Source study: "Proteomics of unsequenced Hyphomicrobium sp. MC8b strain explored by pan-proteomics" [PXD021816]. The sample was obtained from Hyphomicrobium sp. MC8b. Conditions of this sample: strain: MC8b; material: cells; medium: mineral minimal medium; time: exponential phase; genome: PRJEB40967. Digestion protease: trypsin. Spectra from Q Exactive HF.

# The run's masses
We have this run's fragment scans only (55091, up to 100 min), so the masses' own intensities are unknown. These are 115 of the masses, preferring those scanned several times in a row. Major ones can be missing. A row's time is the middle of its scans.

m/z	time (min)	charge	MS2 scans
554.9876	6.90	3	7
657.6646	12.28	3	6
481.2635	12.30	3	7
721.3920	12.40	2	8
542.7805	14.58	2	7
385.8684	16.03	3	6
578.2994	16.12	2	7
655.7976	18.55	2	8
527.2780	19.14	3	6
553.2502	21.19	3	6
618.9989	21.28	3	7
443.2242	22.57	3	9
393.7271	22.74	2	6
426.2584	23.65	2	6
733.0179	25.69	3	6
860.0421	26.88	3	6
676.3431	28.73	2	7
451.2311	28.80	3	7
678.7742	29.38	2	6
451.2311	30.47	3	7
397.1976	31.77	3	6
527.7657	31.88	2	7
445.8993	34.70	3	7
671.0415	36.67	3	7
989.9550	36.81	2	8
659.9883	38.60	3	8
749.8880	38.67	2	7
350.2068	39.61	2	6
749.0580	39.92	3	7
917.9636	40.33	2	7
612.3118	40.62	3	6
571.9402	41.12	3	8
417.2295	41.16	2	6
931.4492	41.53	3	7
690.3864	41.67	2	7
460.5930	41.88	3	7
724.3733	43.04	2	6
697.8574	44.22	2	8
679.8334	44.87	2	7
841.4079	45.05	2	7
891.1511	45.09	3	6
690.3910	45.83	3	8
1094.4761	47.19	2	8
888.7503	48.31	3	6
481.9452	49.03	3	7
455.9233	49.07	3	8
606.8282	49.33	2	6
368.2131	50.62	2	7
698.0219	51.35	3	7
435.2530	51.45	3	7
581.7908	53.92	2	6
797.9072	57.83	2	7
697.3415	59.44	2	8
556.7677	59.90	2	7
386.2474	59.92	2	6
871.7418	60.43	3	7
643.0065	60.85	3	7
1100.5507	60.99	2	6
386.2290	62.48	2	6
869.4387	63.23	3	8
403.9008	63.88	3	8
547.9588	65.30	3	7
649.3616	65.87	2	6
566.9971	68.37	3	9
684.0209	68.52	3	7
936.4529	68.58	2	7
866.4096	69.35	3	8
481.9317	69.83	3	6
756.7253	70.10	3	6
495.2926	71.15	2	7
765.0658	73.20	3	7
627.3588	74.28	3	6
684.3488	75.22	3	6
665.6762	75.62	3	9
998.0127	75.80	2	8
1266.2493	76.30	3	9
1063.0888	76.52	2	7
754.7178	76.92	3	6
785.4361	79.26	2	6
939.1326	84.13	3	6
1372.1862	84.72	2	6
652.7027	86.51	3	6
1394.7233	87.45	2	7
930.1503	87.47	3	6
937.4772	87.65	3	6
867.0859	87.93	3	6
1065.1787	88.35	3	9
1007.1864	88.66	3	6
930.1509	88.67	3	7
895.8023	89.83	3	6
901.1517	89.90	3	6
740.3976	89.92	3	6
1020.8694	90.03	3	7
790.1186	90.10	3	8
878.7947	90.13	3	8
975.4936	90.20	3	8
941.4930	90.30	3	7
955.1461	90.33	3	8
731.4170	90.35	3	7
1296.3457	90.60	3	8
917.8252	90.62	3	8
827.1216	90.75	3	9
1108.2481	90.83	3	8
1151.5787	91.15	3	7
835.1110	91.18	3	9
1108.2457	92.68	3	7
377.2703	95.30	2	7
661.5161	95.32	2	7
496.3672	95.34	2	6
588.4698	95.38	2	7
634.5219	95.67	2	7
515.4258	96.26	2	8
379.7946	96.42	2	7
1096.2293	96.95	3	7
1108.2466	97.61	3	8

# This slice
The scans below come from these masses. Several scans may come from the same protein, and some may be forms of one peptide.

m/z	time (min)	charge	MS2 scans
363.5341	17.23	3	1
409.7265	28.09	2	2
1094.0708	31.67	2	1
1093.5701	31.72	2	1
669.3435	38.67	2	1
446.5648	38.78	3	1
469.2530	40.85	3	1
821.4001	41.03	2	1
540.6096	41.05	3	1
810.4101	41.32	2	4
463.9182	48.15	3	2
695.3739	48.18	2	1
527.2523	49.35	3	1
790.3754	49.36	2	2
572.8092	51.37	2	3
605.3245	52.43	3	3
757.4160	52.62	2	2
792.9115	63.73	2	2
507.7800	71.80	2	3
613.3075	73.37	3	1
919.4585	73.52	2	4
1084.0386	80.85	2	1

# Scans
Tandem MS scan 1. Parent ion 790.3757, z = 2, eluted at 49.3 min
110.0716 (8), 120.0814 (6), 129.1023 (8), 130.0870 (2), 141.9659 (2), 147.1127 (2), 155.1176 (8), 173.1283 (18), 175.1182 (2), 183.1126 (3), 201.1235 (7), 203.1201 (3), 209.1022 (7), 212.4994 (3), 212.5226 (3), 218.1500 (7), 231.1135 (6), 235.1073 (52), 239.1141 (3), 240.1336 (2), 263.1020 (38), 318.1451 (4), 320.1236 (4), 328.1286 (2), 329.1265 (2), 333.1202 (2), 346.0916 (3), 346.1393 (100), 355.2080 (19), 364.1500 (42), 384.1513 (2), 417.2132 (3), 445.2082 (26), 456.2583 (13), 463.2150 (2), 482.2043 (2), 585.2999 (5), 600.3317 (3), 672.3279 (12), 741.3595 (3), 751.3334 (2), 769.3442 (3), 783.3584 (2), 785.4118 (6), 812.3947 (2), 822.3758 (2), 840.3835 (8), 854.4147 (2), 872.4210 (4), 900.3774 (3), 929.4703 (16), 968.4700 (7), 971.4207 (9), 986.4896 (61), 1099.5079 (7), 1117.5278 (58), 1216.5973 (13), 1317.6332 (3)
Ions assigned:
y1 147.1127
y2 218.1500
y3 355.2080
y4 456.2583
y5 585.2999
y6 672.3279
y7 785.4118
y9 929.4703
y10 986.4896
y11 1117.5278
y12 1216.5973
y13 1317.6332
b2 263.1020
b3 364.1500
b4 463.2150
y1-H2O 129.1023
y1-NH3 130.0870
y2-NH3 201.1235
y10-H2O 968.4700
y11-H2O 1099.5079
b3-H2O 346.1393
b4-H2O 445.2082
a2 235.1073
internal VM-CO 203.1201
internal HA 209.1022
internal VM 231.1135
internal TH 239.1141
internal MGGS 333.1202
imm(H) 110.0716
imm(F) 120.0814
Proposed peptide: DFTVMGGSLSETHAK, 99%
Protein: Propionyl-CoA carboxylase beta chain (SAMN04488557_1583, A0A1I7NCN1, Hyphomicrobium facile)

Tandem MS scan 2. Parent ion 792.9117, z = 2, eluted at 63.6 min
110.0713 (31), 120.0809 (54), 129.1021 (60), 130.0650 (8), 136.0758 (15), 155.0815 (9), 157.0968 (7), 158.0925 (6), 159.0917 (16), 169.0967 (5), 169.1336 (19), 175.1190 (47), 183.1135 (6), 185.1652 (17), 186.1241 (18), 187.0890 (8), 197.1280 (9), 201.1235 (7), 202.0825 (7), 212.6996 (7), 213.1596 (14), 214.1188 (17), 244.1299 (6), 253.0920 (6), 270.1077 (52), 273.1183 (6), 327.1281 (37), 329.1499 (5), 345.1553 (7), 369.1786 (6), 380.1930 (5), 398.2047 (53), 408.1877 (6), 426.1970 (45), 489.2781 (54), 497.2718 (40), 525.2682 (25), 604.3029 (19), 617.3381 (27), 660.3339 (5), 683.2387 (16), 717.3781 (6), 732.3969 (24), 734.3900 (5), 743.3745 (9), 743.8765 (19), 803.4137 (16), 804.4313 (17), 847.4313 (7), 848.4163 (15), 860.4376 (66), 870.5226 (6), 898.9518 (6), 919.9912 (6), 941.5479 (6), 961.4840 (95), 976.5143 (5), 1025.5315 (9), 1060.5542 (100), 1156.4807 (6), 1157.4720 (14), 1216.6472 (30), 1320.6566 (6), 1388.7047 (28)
Ions assigned:
y1 175.1190
y6 617.3381
y7 803.4137
y8 860.4376
y9 961.4840
y10 1060.5542
y12 1216.6472
y14 1388.7047
y15(2+) 743.3745
b2 197.1280
b4 369.1786
b5 426.1970
b6 525.2682
y1-NH3 158.0925
b5-H2O 408.1877
a2 169.1336
a5 398.2047
a6 497.2718
internal GV-CO 129.1021
internal PG 155.0815
internal GV 157.0968
internal VT-H2O 183.1135
internal VT 201.1235
internal PGD 270.1077
internal PGDG 327.1281
internal TGW 345.1553
imm(W) 159.0917
Proposed peptide: VPGDGVVTGWGTINGR, 99%
Protein: Propionyl-CoA carboxylase beta chain (SAMN04488557_1583, A0A1I7NCN1, Hyphomicrobium facile)

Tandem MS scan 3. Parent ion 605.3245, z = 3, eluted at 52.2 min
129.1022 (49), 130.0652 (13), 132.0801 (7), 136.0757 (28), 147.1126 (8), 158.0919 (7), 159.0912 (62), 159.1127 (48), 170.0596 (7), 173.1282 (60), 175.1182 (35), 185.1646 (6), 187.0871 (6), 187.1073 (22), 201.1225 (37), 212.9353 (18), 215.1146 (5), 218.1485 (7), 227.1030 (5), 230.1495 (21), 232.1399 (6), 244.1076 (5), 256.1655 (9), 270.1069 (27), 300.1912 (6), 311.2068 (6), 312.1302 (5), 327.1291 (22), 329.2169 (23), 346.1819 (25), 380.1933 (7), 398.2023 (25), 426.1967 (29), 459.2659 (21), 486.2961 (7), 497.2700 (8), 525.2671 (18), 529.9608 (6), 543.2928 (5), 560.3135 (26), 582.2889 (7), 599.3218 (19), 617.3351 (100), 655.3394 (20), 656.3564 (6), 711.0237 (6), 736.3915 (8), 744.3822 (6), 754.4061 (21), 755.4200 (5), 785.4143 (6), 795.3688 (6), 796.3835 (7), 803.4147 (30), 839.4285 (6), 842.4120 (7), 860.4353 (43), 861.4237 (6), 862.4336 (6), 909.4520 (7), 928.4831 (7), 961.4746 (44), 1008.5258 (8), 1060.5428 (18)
Against scan 2, the neutral mass is about 229.14 Da heavier. Recurring here: that scan's y1, y6, y7, y8, y9 and y10. Moved by the same mass: that scan's b5 to 655.3394 (b7 here), b6 to 754.4061 (b8 here).
Ions assigned:
y1 175.1182
y2 232.1399
y3 346.1819
y4 459.2659
y5 560.3135
y6 617.3351
y7 803.4147
y8 860.4353
y9 961.4746
y10 1060.5428
b2 230.1495
b3 329.2169
b7 655.3394
b8 754.4061
y1-NH3 158.0919
y2-NH3 215.1146
b3-H2O 311.2068
b8-H2O 736.3915
b11-H2O(2+) 497.2700
internal VT-CO 173.1282
internal VT 201.1225
internal GW 244.1076
internal GVV 256.1655
internal PGD 270.1069
internal VVT 300.1912
internal PGDG 327.1291
internal PGDGV 426.1967
internal PGDGVV 525.2671
imm(W) 159.0912
Proposed peptide: TKVPGDGVVTGWGTINGR, 99%
Protein: Propionyl-CoA carboxylase beta chain (SAMN04488557_1583, A0A1I7NCN1, Hyphomicrobium facile)

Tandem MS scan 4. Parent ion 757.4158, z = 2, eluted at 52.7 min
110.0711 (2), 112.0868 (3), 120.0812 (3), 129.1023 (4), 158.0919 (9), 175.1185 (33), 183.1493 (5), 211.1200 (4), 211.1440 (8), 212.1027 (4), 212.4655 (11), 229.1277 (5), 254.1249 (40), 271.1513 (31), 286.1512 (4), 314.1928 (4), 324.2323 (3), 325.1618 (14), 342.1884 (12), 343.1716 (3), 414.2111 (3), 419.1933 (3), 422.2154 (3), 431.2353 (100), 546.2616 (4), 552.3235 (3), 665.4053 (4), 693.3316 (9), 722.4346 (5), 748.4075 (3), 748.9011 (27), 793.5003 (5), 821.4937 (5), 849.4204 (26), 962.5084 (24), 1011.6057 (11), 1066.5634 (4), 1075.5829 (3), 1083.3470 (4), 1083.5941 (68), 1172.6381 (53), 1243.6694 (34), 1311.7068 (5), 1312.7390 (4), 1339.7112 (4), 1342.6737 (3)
Ions assigned: -
Proposed peptide: unassigned

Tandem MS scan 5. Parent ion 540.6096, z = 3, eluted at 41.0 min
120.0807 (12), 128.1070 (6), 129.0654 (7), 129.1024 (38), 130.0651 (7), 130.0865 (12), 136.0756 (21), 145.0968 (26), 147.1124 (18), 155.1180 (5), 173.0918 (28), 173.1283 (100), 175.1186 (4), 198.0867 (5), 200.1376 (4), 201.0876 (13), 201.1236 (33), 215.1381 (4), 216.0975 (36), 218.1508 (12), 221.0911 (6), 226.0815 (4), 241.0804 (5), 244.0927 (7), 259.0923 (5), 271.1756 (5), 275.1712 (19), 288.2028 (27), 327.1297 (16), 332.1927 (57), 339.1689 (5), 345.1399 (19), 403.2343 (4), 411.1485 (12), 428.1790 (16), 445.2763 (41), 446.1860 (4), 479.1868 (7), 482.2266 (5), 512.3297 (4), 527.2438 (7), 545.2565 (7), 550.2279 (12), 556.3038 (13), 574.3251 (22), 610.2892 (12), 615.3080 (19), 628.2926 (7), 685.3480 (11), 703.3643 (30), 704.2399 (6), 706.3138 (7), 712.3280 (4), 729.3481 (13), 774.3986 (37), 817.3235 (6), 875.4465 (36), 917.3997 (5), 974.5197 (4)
Ions assigned:
y1 147.1124
y2 218.1508
y3 275.1712
y4 332.1927
y5 445.2763
y6 574.3251
y7 703.3643
y8 774.3986
y9 875.4465
y10 974.5197
b2 201.1236
b5 545.2565
y1-H2O 129.1024
y1-NH3 130.0865
y2-H2O 200.1376
y6-H2O 556.3038
y7-H2O 685.3480
b5-H2O 527.2438
b6-H2O 628.2926
a2 173.1283
internal GA 129.0654
internal TA-CO 145.0968
internal TA 173.0918
internal TN-H2O 198.0867
internal AE 201.0876
internal TN 216.0975
internal NE-H2O 226.0815
internal EE-H2O 241.0804
internal NE 244.0927
internal EE 259.0923
internal TNE-H2O 327.1297
internal TNE 345.1399
internal TNET 446.1860
Proposed peptide: TVTNETVTAEELGGAK, 99%
Protein: a variant or close relative of Propionyl-CoA carboxylase beta chain (SAMN04488557_1583, A0A1I7NCN1, Hyphomicrobium facile)

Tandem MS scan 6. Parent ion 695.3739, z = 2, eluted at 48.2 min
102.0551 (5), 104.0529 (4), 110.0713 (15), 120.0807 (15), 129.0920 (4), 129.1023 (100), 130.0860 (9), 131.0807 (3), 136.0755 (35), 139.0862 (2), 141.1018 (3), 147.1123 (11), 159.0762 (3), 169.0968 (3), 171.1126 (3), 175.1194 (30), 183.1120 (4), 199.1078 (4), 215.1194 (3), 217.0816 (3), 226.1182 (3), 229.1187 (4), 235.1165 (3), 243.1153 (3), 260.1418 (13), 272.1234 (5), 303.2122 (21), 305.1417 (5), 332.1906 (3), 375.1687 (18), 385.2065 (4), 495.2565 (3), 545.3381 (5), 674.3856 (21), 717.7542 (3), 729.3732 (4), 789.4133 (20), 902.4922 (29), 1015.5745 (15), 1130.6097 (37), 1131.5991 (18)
Ions assigned:
y1 175.1194
y2 303.2122
y4 545.3381
y5 674.3856
y6 789.4133
y7 902.4922
y8 1015.5745
y9 1130.6097
b2 260.1418
b3 375.1687
b2-NH3 243.1153
internal DI 229.1187
imm(E) 102.0551
imm(M) 104.0529
Proposed peptide: MKDIIDELEKR, 99%
Protein: Propionyl-CoA carboxylase beta chain (SAMN04488557_1583, A0A1I7NCN1, Hyphomicrobium facile)

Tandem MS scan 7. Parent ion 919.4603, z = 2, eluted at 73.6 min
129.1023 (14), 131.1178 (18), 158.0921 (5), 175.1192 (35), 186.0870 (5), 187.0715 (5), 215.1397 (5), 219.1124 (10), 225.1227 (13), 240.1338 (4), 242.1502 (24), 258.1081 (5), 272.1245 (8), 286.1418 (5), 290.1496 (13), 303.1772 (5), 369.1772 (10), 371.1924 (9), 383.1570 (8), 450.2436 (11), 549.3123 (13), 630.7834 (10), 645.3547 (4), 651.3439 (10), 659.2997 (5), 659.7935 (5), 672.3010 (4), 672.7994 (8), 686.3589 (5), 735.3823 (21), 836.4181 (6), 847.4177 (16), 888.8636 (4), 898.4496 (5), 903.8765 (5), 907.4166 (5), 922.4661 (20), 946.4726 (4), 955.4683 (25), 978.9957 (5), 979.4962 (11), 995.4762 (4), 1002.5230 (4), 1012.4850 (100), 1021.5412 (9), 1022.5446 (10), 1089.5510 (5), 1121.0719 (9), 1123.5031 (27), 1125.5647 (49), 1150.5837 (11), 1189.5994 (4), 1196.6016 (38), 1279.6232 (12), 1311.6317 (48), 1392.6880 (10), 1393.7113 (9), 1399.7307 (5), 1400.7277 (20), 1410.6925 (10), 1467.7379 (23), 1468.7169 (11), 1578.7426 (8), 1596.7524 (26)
Ions assigned:
y1 175.1192
y2 303.1772
y3 450.2436
y4 549.3123
y6 735.3823
y7 898.4496
y8 955.4683
y9 1012.4850
y10 1125.5647
y11 1196.6016
y12 1311.6317
y13 1410.6925
y14 1467.7379
y15 1596.7524
b2 242.1502
b3 371.1924
y1-NH3 158.0921
y9-NH3 995.4762
y13-H2O 1392.6880
y15-H2O 1578.7426
b2-NH3 225.1227
b10-H2O 922.4661
internal EG 187.0715
internal QE 258.1081
internal GVD 272.1245
internal EGV 286.1418
Proposed peptide: IQEGVDALGGYGEVFQR, 99%
Protein: Propionyl-CoA carboxylase beta chain (SAMN04488557_1583, A0A1I7NCN1, Hyphomicrobium facile)

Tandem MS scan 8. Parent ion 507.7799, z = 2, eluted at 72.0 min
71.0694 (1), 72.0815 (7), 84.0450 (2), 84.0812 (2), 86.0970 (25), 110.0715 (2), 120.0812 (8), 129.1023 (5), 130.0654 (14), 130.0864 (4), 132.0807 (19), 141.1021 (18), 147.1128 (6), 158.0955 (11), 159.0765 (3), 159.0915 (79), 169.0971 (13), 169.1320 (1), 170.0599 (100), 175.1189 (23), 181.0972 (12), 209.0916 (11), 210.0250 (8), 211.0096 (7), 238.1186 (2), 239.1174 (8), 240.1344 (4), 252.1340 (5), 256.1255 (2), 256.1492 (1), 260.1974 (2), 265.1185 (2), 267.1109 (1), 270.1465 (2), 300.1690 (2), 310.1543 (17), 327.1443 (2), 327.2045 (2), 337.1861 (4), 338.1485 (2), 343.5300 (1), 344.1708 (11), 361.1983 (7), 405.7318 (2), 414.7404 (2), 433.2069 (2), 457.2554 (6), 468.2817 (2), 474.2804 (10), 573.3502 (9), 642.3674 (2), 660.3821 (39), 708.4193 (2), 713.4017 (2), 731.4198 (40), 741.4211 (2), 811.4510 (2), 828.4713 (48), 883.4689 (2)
Ions assigned:
y1 175.1189
y2 361.1983
y3 474.2804
y4 573.3502
y5 660.3821
y6 731.4198
y7 828.4713
y7(2+) 414.7404
y2-NH3 344.1708
y3-NH3 457.2554
y5-H2O 642.3674
y6-H2O 713.4017
y7-NH3 811.4510
y7-H2O(2+) 405.7318
internal PA-CO 141.1021
internal AS 159.0765
internal PA 169.0971
internal LW 300.1690
internal PASVL 468.2817
imm(V) 72.0815
imm(L/I) 86.0970
imm(W) 159.0915
Proposed peptide: WPASVLWR, 99%
Protein: Cytochrome c oxidase subunit I (HYPDE_23698, N0B8P8, Hyphomicrobium denitrificans)

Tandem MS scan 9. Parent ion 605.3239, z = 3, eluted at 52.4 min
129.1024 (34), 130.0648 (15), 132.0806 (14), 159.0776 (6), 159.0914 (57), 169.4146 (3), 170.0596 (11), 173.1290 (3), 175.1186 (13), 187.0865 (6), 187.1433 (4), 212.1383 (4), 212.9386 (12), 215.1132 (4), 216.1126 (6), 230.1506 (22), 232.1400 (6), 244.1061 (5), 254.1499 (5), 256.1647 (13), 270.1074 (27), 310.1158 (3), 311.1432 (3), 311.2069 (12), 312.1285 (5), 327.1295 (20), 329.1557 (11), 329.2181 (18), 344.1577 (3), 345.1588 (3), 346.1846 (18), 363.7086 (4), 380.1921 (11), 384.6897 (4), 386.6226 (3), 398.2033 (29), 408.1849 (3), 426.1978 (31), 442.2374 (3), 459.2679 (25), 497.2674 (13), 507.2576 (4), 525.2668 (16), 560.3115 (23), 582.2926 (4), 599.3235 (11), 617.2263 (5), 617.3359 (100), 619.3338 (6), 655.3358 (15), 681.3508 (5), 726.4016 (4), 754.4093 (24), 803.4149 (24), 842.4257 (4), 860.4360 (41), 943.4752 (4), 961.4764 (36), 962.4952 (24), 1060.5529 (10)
Same precursor as scan 3 and at about the same time. Shared peaks include scan 3's y3, y4, y5, y6, y7, y8, y9 and y10.
Ions assigned:
y1 175.1186
y2 232.1400
y3 346.1846
y4 459.2679
y5 560.3115
y6 617.3359
y7 803.4149
y8 860.4360
y9 961.4764
y10 1060.5529
b2 230.1506
b3 329.2181
b7 655.3358
b8 754.4093
y2-NH3 215.1132
y3-NH3 329.1557
y4-NH3 442.2374
y8-H2O 842.4257
y9-H2O 943.4752
b2-H2O 212.1383
b3-H2O 311.2069
b11-H2O(2+) 497.2674
internal TG 159.0776
internal GW-CO 216.1126
internal GW 244.1061
internal VPG 254.1499
internal GVV 256.1647
internal PGD 270.1074
internal PGDG 327.1295
internal PGDGV 426.1978
internal PGDGVV 525.2668
imm(W) 159.0914
Proposed peptide: TKVPGDGVVTGWGTINGR, 99%
Protein: Propionyl-CoA carboxylase beta chain (SAMN04488557_1583, A0A1I7NCN1, Hyphomicrobium facile)

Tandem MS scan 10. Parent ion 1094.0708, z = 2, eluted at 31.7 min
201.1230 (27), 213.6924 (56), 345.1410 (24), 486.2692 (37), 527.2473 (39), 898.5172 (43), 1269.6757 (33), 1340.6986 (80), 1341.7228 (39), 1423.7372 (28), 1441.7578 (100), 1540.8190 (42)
Ions assigned:
y4 486.2692
y9 898.5172
y12 1269.6757
y13 1340.6986
y14 1441.7578
y15 1540.8190
b2 201.1230
y14-H2O 1423.7372
b5-H2O 527.2473
internal TNE 345.1410
Proposed peptide: TVTNETVTAEELGGAKVHTTK via the M+1 peak, 90%
Protein: a variant or close relative of Propionyl-CoA carboxylase beta chain (SAMN04488557_1583, A0A1I7NCN1, Hyphomicrobium facile)

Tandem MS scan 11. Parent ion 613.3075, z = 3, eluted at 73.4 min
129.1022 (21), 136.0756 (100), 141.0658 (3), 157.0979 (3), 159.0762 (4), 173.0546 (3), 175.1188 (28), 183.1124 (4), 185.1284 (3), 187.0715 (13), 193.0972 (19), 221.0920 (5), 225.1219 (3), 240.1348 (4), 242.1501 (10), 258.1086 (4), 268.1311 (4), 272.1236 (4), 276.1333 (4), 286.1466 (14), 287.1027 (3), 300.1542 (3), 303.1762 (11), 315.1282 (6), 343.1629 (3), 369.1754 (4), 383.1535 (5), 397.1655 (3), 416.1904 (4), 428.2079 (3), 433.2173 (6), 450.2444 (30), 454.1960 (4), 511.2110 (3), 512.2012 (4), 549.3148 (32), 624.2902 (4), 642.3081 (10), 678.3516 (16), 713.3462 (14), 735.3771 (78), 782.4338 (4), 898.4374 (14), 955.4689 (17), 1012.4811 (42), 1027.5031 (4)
The same neutral mass as scan 7, at another charge and at about the same time. Shared peaks include that scan's y1, y2, y3, y4, y6, y7, y8 and y9.
Ions assigned:
y1 175.1188
y2 303.1762
y3 450.2444
y4 549.3148
y5 678.3516
y6 735.3771
y7 898.4374
y8 955.4689
y9 1012.4811
b2 242.1501
b4 428.2079
b6 642.3081
b7 713.3462
y2-NH3 286.1466
y3-NH3 433.2173
b2-NH3 225.1219
b6-H2O 624.2902
internal GV-CO 129.1022
internal GV 157.0979
internal EG-CO 159.0762
internal AL 185.1284
internal EG 187.0715
internal GY-CO 193.0972
internal GY 221.0920
internal QE 258.1086
internal GVD 272.1236
internal FQ 276.1333
internal DAL 300.1542
internal QEG 315.1282
internal GVDA 343.1629
imm(Y) 136.0756
Proposed peptide: IQEGVDALGGYGEVFQR, 99%
Protein: Propionyl-CoA carboxylase beta chain (SAMN04488557_1583, A0A1I7NCN1, Hyphomicrobium facile)

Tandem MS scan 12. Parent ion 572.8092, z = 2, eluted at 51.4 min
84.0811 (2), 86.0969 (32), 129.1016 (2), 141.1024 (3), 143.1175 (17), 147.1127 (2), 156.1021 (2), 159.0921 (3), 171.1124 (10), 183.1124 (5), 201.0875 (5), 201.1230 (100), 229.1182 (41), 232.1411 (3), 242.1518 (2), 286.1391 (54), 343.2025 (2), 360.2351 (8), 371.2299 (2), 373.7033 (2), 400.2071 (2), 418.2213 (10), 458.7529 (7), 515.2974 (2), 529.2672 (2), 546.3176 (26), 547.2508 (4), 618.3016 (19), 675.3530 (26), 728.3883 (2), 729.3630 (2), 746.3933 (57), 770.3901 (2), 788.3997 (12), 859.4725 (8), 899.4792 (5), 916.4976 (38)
Ions assigned:
y1 147.1127
y6 746.3933
y6(2+) 373.7033
y7 859.4725
b2 286.1391
y1-H2O 129.1016
y6-H2O 728.3883
y6-NH3 729.3630
a1 143.1175
a3 371.2299
imm(K-NH3) 84.0811
imm(L/I) 86.0969
Proposed peptide: K(ac)DIIDELEK, 25%
Protein: Propionyl-CoA carboxylase beta chain (SAMN04488557_1583, A0A1I7NCN1, Hyphomicrobium facile), if the peptide is right

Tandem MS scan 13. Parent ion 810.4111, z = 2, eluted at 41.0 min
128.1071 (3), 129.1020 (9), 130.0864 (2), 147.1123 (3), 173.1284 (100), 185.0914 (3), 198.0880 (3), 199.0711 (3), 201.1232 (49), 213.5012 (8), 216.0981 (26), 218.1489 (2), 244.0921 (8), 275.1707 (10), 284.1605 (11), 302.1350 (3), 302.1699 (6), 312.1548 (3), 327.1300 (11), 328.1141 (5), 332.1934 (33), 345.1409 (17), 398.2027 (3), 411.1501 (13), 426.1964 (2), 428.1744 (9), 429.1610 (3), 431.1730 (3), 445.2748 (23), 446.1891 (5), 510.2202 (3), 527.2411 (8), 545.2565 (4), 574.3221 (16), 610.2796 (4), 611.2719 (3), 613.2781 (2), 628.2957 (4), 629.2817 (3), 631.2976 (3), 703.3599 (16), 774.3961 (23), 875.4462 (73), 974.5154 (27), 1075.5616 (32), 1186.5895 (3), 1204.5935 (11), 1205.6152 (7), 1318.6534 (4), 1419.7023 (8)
The same neutral mass as scan 5, in a different charge state and at about the same time. Shared peaks include that scan's y3, y4, y5, y6, y7, y8, y9 and y10.
Ions assigned:
y1 147.1123
y2 218.1489
y3 275.1707
y4 332.1934
y5 445.2748
y6 574.3221
y7 703.3599
y8 774.3961
y9 875.4462
y10 974.5154
y11 1075.5616
y12 1204.5935
y13 1318.6534
y14 1419.7023
b2 201.1232
b3 302.1699
b5 545.2565
y1-H2O 129.1020
y1-NH3 130.0864
y12-H2O 1186.5895
b3-H2O 284.1605
b4-H2O 398.2027
b5-H2O 527.2411
b6-H2O 628.2957
b6-NH3 629.2817
a2 173.1284
internal TN-H2O 198.0880
internal TN 216.0981
internal NE 244.0921
internal TAE 302.1350
internal TNE-H2O 327.1300
internal TNE 345.1409
internal TNET 446.1891
Proposed peptide: TVTNETVTAEELGGAK, 99%
Protein: a variant or close relative of Propionyl-CoA carboxylase beta chain (SAMN04488557_1583, A0A1I7NCN1, Hyphomicrobium facile)

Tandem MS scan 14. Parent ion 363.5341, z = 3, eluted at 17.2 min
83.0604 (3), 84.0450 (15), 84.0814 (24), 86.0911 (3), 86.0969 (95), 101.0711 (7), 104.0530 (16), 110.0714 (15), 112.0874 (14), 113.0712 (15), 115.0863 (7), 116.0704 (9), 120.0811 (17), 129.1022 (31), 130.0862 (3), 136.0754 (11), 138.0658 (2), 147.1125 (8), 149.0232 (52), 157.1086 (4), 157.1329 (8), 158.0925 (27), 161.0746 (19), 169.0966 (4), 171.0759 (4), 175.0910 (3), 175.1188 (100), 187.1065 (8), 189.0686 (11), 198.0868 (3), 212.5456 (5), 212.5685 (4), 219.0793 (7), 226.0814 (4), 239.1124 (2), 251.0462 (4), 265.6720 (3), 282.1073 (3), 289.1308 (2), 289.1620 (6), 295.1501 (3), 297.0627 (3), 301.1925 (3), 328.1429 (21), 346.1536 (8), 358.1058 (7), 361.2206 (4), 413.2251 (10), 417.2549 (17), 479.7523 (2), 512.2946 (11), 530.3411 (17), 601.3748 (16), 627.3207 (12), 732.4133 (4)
Ions assigned:
y1 175.1188
y2 289.1620
y3 417.2549
y4 530.3411
y4(2+) 265.6720
y5 601.3748
y5(2+) 301.1925
y6 732.4133
y1-H2O 157.1086
y1-NH3 158.0925
imm(Q-NH3) 84.0450
imm(K-NH3) 84.0814
imm(L/I) 86.0969
imm(Q) 101.0711
imm(M) 104.0530
imm(R-NH3) 112.0874
Proposed peptide: IQDMALKNR, 99%
Protein: Propionyl-CoA carboxylase beta chain (SAMN04488557_1583, A0A1I7NCN1, Hyphomicrobium facile)

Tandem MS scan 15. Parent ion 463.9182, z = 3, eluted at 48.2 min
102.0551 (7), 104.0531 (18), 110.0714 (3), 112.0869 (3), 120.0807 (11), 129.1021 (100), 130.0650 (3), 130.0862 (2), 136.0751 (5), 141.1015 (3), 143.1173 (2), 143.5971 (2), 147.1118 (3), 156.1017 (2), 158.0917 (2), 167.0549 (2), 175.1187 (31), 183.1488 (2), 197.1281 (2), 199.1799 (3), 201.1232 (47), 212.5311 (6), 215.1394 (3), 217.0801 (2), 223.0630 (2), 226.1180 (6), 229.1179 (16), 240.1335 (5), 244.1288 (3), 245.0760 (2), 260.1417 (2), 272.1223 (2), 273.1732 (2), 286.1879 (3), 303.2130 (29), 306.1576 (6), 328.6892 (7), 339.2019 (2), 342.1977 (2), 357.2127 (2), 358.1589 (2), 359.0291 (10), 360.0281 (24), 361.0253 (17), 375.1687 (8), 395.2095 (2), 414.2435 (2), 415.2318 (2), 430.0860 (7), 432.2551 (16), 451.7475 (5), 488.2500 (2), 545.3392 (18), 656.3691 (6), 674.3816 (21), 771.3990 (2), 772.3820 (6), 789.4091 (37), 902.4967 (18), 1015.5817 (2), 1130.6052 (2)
The same neutral mass as scan 6, at another charge and at about the same time. The peaks in common include scan 6's y1, y2, y4, y5, y6, y7, y8 and y9.
Ions assigned:
y1 175.1187
y2 303.2130
y3 432.2551
y4 545.3392
y4(2+) 273.1732
y5 674.3816
y6 789.4091
y6(2+) 395.2095
y7 902.4967
y7(2+) 451.7475
y8 1015.5817
y9 1130.6052
b2 260.1417
b3 375.1687
b4 488.2500
y1-NH3 158.0917
y2-NH3 286.1879
y2-NH3(2+) 143.5971
y3-H2O 414.2435
y3-NH3 415.2318
y5-H2O 656.3691
y5-H2O(2+) 328.6892
y6-H2O 771.3990
y6-NH3 772.3820
internal DI-CO 201.1232
internal DE-CO 217.0801
internal DI 229.1179
internal KD 244.1288
internal DE 245.0760
internal KDI 357.2127
internal IDE 358.1589
imm(E) 102.0551
imm(M) 104.0531
imm(R-NH3) 112.0869
Proposed peptide: MKDIIDELEKR, 99%
Protein: Propionyl-CoA carboxylase beta chain (SAMN04488557_1583, A0A1I7NCN1, Hyphomicrobium facile)

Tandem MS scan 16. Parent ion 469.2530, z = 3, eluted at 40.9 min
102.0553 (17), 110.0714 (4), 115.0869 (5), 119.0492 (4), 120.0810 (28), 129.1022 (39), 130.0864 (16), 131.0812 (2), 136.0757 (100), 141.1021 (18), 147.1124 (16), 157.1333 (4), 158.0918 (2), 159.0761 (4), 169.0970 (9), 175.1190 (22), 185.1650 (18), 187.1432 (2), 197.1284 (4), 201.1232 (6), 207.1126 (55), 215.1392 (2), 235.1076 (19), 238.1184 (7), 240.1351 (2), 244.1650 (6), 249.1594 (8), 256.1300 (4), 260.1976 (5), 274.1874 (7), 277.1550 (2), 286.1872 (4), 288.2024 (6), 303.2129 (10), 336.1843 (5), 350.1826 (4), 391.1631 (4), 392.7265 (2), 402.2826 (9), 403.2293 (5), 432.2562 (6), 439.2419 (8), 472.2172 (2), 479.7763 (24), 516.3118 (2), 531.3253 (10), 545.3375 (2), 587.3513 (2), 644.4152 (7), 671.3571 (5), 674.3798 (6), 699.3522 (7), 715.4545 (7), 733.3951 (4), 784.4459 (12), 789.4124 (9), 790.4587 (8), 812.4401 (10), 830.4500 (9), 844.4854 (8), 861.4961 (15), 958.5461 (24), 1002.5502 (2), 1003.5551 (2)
Compared with scan 6, this peptide measures about 16.00 Da heavier. Recurring here: that scan's y1, y2, y4, y5 and y6. Shifted by that mass: that scan's b3 to 391.1631.
Ions assigned:
y1 175.1190
y2 303.2129
y3 432.2562
y4 545.3375
y5 674.3798
y6 789.4124
b3 391.1631
y1-NH3 158.0918
y2-NH3 286.1872
imm(E) 102.0553
Proposed peptide: M(ox)KDIIDELEKR, 90%
Protein: Propionyl-CoA carboxylase beta chain (SAMN04488557_1583, A0A1I7NCN1, Hyphomicrobium facile)

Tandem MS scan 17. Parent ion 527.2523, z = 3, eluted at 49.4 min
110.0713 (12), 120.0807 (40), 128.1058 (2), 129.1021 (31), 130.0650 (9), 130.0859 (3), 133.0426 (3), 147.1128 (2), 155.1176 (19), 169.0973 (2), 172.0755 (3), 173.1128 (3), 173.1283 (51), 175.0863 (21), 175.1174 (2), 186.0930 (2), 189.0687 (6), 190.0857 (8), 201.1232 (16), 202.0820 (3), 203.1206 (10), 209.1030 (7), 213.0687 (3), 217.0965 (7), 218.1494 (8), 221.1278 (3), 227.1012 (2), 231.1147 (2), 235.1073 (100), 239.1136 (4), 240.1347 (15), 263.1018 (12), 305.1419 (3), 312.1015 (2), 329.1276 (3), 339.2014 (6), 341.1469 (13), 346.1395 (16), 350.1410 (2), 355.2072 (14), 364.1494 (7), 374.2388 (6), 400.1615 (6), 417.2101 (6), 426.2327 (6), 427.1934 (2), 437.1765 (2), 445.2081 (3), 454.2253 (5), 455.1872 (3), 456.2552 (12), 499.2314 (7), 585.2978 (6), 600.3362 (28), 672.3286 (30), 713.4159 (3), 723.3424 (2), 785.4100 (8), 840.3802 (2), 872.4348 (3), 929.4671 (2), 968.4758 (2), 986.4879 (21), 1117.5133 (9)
The same neutral mass as scan 1, at another charge and at about the same time. The peaks in common include scan 1's y2, y3, y4, y5, y6, y7, y9 and y10.
Ions assigned:
y1 147.1128
y2 218.1494
y3 355.2072
y4 456.2552
y5 585.2978
y6 672.3286
y7 785.4100
y9 929.4671
y10 986.4879
b2 263.1018
b3 364.1494
y1-H2O 129.1021
y1-NH3 130.0859
y2-NH3 201.1232
y10-H2O 968.4758
b3-H2O 346.1395
b4-H2O 445.2081
a2 235.1073
internal MG 189.0687
internal GGS 202.0820
internal VM-CO 203.1206
internal HA 209.1030
internal VM 231.1147
internal TH 239.1136
internal SETH 455.1872
imm(H) 110.0713
imm(F) 120.0807
Proposed peptide: DFTVMGGSLSETHAK, 99%
Protein: Propionyl-CoA carboxylase beta chain (SAMN04488557_1583, A0A1I7NCN1, Hyphomicrobium facile)

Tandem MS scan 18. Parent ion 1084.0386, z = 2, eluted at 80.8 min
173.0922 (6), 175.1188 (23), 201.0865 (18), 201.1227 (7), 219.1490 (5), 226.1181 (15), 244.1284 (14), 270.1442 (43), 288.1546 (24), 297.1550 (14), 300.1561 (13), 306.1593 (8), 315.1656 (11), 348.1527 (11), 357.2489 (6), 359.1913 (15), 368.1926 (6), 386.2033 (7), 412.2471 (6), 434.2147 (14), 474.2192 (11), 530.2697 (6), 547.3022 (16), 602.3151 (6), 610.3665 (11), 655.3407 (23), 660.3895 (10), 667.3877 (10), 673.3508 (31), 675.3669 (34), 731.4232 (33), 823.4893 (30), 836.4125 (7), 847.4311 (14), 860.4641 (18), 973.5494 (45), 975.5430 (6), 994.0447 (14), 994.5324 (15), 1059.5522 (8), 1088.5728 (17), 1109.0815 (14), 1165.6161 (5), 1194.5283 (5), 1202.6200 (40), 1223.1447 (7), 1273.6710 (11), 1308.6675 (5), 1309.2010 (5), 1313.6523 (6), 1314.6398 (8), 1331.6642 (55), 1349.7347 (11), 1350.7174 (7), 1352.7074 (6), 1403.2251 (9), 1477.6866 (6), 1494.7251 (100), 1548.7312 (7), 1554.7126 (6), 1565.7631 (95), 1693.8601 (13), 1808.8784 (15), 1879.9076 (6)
Ions assigned:
y1 175.1188
y2 306.1593
y3 434.2147
y4 547.3022
y5 660.3895
y6 731.4232
y7 860.4641
y8 973.5494
y9 1088.5728
y10 1202.6200
y11 1331.6642
y12 1494.7251
y13 1565.7631
y14 1693.8601
y14(2+) 847.4311
y15 1808.8784
y16 1879.9076
b3 288.1546
b4 359.1913
b5 474.2192
b6 602.3151
b7 673.3508
b8 836.4125
b11 1194.5283
y4-NH3 530.2697
y11-H2O 1313.6523
y11-NH3 1314.6398
y12-NH3 1477.6866
y13-NH3 1548.7312
b3-H2O 270.1442
b7-H2O 655.3407
internal EA-CO 173.0922
internal EA 201.0865
internal SI 201.1227
internal DK 244.1284
internal IAD 300.1561
internal ADK 315.1656
internal ADKA 386.2033
Proposed peptide: SSIADKAYENDLEALLQMR, 99%
Protein: Propionyl-CoA carboxylase beta chain (SAMN04488557_1583, A0A1I7NCN1, Hyphomicrobium facile)

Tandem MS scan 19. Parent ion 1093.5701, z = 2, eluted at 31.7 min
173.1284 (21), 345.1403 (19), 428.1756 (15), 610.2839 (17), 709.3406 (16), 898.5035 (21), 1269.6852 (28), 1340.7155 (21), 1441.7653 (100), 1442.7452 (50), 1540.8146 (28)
Relative to scan 13, this peptide measures about 566.32 Da heavier. Moved by the same mass: that scan's y4 to 898.5035 (y9 here), y7 to 1269.6852 (y12 here), y8 to 1340.7155 (y13 here), y9 to 1441.7653 (y14 here), y10 to 1540.8146 (y15 here).
Ions assigned:
y9 898.5035
y12 1269.6852
y13 1340.7155
y14 1441.7653
y15 1540.8146
a2 173.1284
internal TNE 345.1403
Proposed peptide: TVTNETVTAEELGGAKVHTTK, 90%
Protein: a variant or close relative of Propionyl-CoA carboxylase beta chain (SAMN04488557_1583, A0A1I7NCN1, Hyphomicrobium facile)

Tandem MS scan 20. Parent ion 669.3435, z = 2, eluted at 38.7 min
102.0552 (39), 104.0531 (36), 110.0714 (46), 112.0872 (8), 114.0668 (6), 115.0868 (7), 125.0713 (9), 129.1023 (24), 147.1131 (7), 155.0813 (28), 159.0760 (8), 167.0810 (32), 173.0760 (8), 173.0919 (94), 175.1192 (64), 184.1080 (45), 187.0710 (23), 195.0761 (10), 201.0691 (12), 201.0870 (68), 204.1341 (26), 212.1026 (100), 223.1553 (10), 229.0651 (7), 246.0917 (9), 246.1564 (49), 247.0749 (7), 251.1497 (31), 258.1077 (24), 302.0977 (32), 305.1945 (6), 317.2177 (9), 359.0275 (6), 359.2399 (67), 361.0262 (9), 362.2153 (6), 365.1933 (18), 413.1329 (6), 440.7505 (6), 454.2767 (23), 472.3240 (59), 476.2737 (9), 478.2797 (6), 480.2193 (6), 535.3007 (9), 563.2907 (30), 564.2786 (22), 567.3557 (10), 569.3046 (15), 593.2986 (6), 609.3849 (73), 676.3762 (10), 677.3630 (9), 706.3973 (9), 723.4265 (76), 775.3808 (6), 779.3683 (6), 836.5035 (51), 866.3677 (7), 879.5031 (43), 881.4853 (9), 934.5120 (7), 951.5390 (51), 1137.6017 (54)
Ions assigned:
y1 175.1192
y2 246.1564
y3 359.2399
y4 472.3240
y5 609.3849
y6 723.4265
y6(2+) 362.2153
y7 836.5035
y8 951.5390
y8(2+) 476.2737
y10 1137.6017
y10(2+) 569.3046
b2 201.0870
b3 258.1077
b8 866.3677
y6-NH3 706.3973
y8-NH3 934.5120
a2 173.0919
internal EG-CO 159.0760
internal EG 187.0710
internal HI-CO 223.1553
internal HI 251.1497
internal GED 302.0977
internal LNH 365.1933
internal LNHI 478.2797
internal DLNH 480.2193
imm(E) 102.0552
imm(H) 110.0714
imm(R-NH3) 112.0872
Proposed peptide: AEGEDLNHIIAR, 99%

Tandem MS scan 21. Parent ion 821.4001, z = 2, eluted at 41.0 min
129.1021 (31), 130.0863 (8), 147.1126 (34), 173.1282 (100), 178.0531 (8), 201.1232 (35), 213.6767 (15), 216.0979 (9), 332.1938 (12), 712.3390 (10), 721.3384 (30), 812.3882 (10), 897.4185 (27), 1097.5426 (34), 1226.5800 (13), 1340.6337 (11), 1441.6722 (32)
Ions assigned:
y1 147.1126
y4 332.1938
y9 897.4185
y11 1097.5426
y12 1226.5800
y13 1340.6337
y14 1441.6722
y14(2+) 721.3384
b2 201.1232
y1-H2O 129.1021
y1-NH3 130.0863
y14-H2O(2+) 712.3390
a2 173.1282
precursor-H2O(2+) 812.3882
internal TN 216.0979
Proposed peptide: TVTNETVTAEELGGAK and a sodium ion in place of a proton (+21.982 Da), position not fixed by the fragments, 40%
Protein: a variant or close relative of Propionyl-CoA carboxylase beta chain (SAMN04488557_1583, A0A1I7NCN1, Hyphomicrobium facile), if the peptide is right

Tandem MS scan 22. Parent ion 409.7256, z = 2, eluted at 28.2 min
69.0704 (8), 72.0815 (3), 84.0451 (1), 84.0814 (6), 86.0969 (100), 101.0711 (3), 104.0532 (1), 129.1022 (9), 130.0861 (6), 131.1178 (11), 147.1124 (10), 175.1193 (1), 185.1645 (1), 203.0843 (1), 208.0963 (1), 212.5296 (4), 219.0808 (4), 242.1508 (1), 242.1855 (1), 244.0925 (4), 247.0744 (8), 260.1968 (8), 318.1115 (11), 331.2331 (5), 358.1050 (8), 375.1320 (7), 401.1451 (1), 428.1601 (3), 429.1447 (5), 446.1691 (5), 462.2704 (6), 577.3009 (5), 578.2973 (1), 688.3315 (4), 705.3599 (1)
Compared with scan 14, this peptide measures about 270.14 Da lighter. Moved by the same mass: scan 14's y3 to 147.1124 (y1 here), y4 to 260.1968 (y2 here), y5 to 331.2331 (y3 here), y6 to 462.2704 (y4 here).
Ions assigned:
y1 147.1124
y2 260.1968
y3 331.2331
y4 462.2704
y5 577.3009
y6 705.3599
b2 242.1508
y1-H2O 129.1022
y1-NH3 130.0861
y2-H2O 242.1855
y6-NH3 688.3315
internal MA 203.0843
internal DM-CO 219.0808
internal QD 244.0925
internal DM 247.0744
internal DMA 318.1115
internal QDM 375.1320
internal QDMA 446.1691
imm(Q-NH3) 84.0451
imm(K-NH3) 84.0814
imm(L/I) 86.0969
imm(Q) 101.0711
imm(M) 104.0532
Proposed peptide: IQDMALK, 99%
Protein: Propionyl-CoA carboxylase beta chain (SAMN04488557_1583, A0A1I7NCN1, Hyphomicrobium facile)

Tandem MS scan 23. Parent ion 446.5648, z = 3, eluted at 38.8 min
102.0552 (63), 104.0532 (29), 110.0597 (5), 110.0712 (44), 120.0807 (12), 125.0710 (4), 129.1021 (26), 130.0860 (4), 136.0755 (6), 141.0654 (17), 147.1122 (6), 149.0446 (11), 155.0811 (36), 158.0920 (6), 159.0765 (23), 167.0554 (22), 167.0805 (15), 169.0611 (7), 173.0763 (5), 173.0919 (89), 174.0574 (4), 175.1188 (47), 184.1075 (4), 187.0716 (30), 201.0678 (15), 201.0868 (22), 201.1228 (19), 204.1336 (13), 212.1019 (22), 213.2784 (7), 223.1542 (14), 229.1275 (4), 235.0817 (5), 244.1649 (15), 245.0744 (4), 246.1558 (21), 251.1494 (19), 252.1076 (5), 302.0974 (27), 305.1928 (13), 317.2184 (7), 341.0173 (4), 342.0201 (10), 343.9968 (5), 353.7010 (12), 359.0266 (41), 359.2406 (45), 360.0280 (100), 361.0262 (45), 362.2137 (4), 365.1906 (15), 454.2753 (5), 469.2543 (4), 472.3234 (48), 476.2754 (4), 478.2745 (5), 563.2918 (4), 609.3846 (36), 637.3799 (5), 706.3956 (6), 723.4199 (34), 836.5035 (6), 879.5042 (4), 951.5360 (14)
The same neutral mass as scan 20, in a different charge state and at about the same time. The peaks in common include that scan's y3, y4, y5, y6, y6(2+), y7, y8 and y8(2+).
Ions assigned:
y1 175.1188
y2 246.1558
y3 359.2406
y4 472.3234
y5 609.3846
y5(2+) 305.1928
y6 723.4199
y6(2+) 362.2137
y7 836.5035
y8 951.5360
y8(2+) 476.2754
b2 201.0868
y1-NH3 158.0920
y2-NH3 229.1275
y6-NH3 706.3956
y6-NH3(2+) 353.7010
a2 173.0919
internal GED 302.0974
internal LNH 365.1906
internal LNHI 478.2745
imm(E) 102.0552
imm(H) 110.0712
Proposed peptide: AEGEDLNHIIAR, 99%

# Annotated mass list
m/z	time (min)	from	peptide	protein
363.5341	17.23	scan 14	IQDMALKNR	Propionyl-CoA carboxylase beta chain (A0A1I7NCN1)
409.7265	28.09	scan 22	IQDMALK	Propionyl-CoA carboxylase beta chain (A0A1I7NCN1)
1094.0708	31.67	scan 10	TVTNETVTAEELGGAKVHTTK via the M+1 peak	a variant or close relative of Propionyl-CoA carboxylase beta chain (A0A1I7NCN1)
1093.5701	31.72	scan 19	TVTNETVTAEELGGAKVHTTK	a variant or close relative of Propionyl-CoA carboxylase beta chain (A0A1I7NCN1)
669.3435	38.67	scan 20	AEGEDLNHIIAR	-
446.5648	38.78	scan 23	AEGEDLNHIIAR	-
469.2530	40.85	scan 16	M(ox)KDIIDELEKR	Propionyl-CoA carboxylase beta chain (A0A1I7NCN1)
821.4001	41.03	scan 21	TVTNETVTAEELGGAK plus a sodium ion in place of a proton (+21.982 Da), site not determined (only a guess)	a variant or close relative of Propionyl-CoA carboxylase beta chain (A0A1I7NCN1), if the peptide is right
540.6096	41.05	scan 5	TVTNETVTAEELGGAK	a variant or close relative of Propionyl-CoA carboxylase beta chain (A0A1I7NCN1)
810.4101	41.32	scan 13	TVTNETVTAEELGGAK	a variant or close relative of Propionyl-CoA carboxylase beta chain (A0A1I7NCN1)
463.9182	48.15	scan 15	MKDIIDELEKR	Propionyl-CoA carboxylase beta chain (A0A1I7NCN1)
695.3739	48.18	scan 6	MKDIIDELEKR	Propionyl-CoA carboxylase beta chain (A0A1I7NCN1)
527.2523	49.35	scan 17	DFTVMGGSLSETHAK	Propionyl-CoA carboxylase beta chain (A0A1I7NCN1)
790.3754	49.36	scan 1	DFTVMGGSLSETHAK	Propionyl-CoA carboxylase beta chain (A0A1I7NCN1)
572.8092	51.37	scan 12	K(ac)DIIDELEK (only a guess)	Propionyl-CoA carboxylase beta chain (A0A1I7NCN1), if the peptide is right
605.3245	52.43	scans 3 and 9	TKVPGDGVVTGWGTINGR	Propionyl-CoA carboxylase beta chain (A0A1I7NCN1)
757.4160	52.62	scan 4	unlabelled	-
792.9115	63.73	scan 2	VPGDGVVTGWGTINGR	Propionyl-CoA carboxylase beta chain (A0A1I7NCN1)
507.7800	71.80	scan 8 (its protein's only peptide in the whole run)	WPASVLWR	Cytochrome c oxidase subunit I (N0B8P8) (rests on one peptide)
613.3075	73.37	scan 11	IQEGVDALGGYGEVFQR	Propionyl-CoA carboxylase beta chain (A0A1I7NCN1)
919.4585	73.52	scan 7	IQEGVDALGGYGEVFQR	Propionyl-CoA carboxylase beta chain (A0A1I7NCN1)
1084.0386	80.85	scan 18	SSIADKAYENDLEALLQMR	Propionyl-CoA carboxylase beta chain (A0A1I7NCN1)

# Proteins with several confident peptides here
- Scans 1, 2, 3, 5, 6, 7, 9, 10, 11, 13, 14, 15, 16, 17, 18, 19 and 22: 10 peptides of Propionyl-CoA carboxylase beta chain (SAMN04488557_1583, A0A1I7NCN1, Hyphomicrobium facile) or of its close relatives. Scans 12 and 21 may belong here too.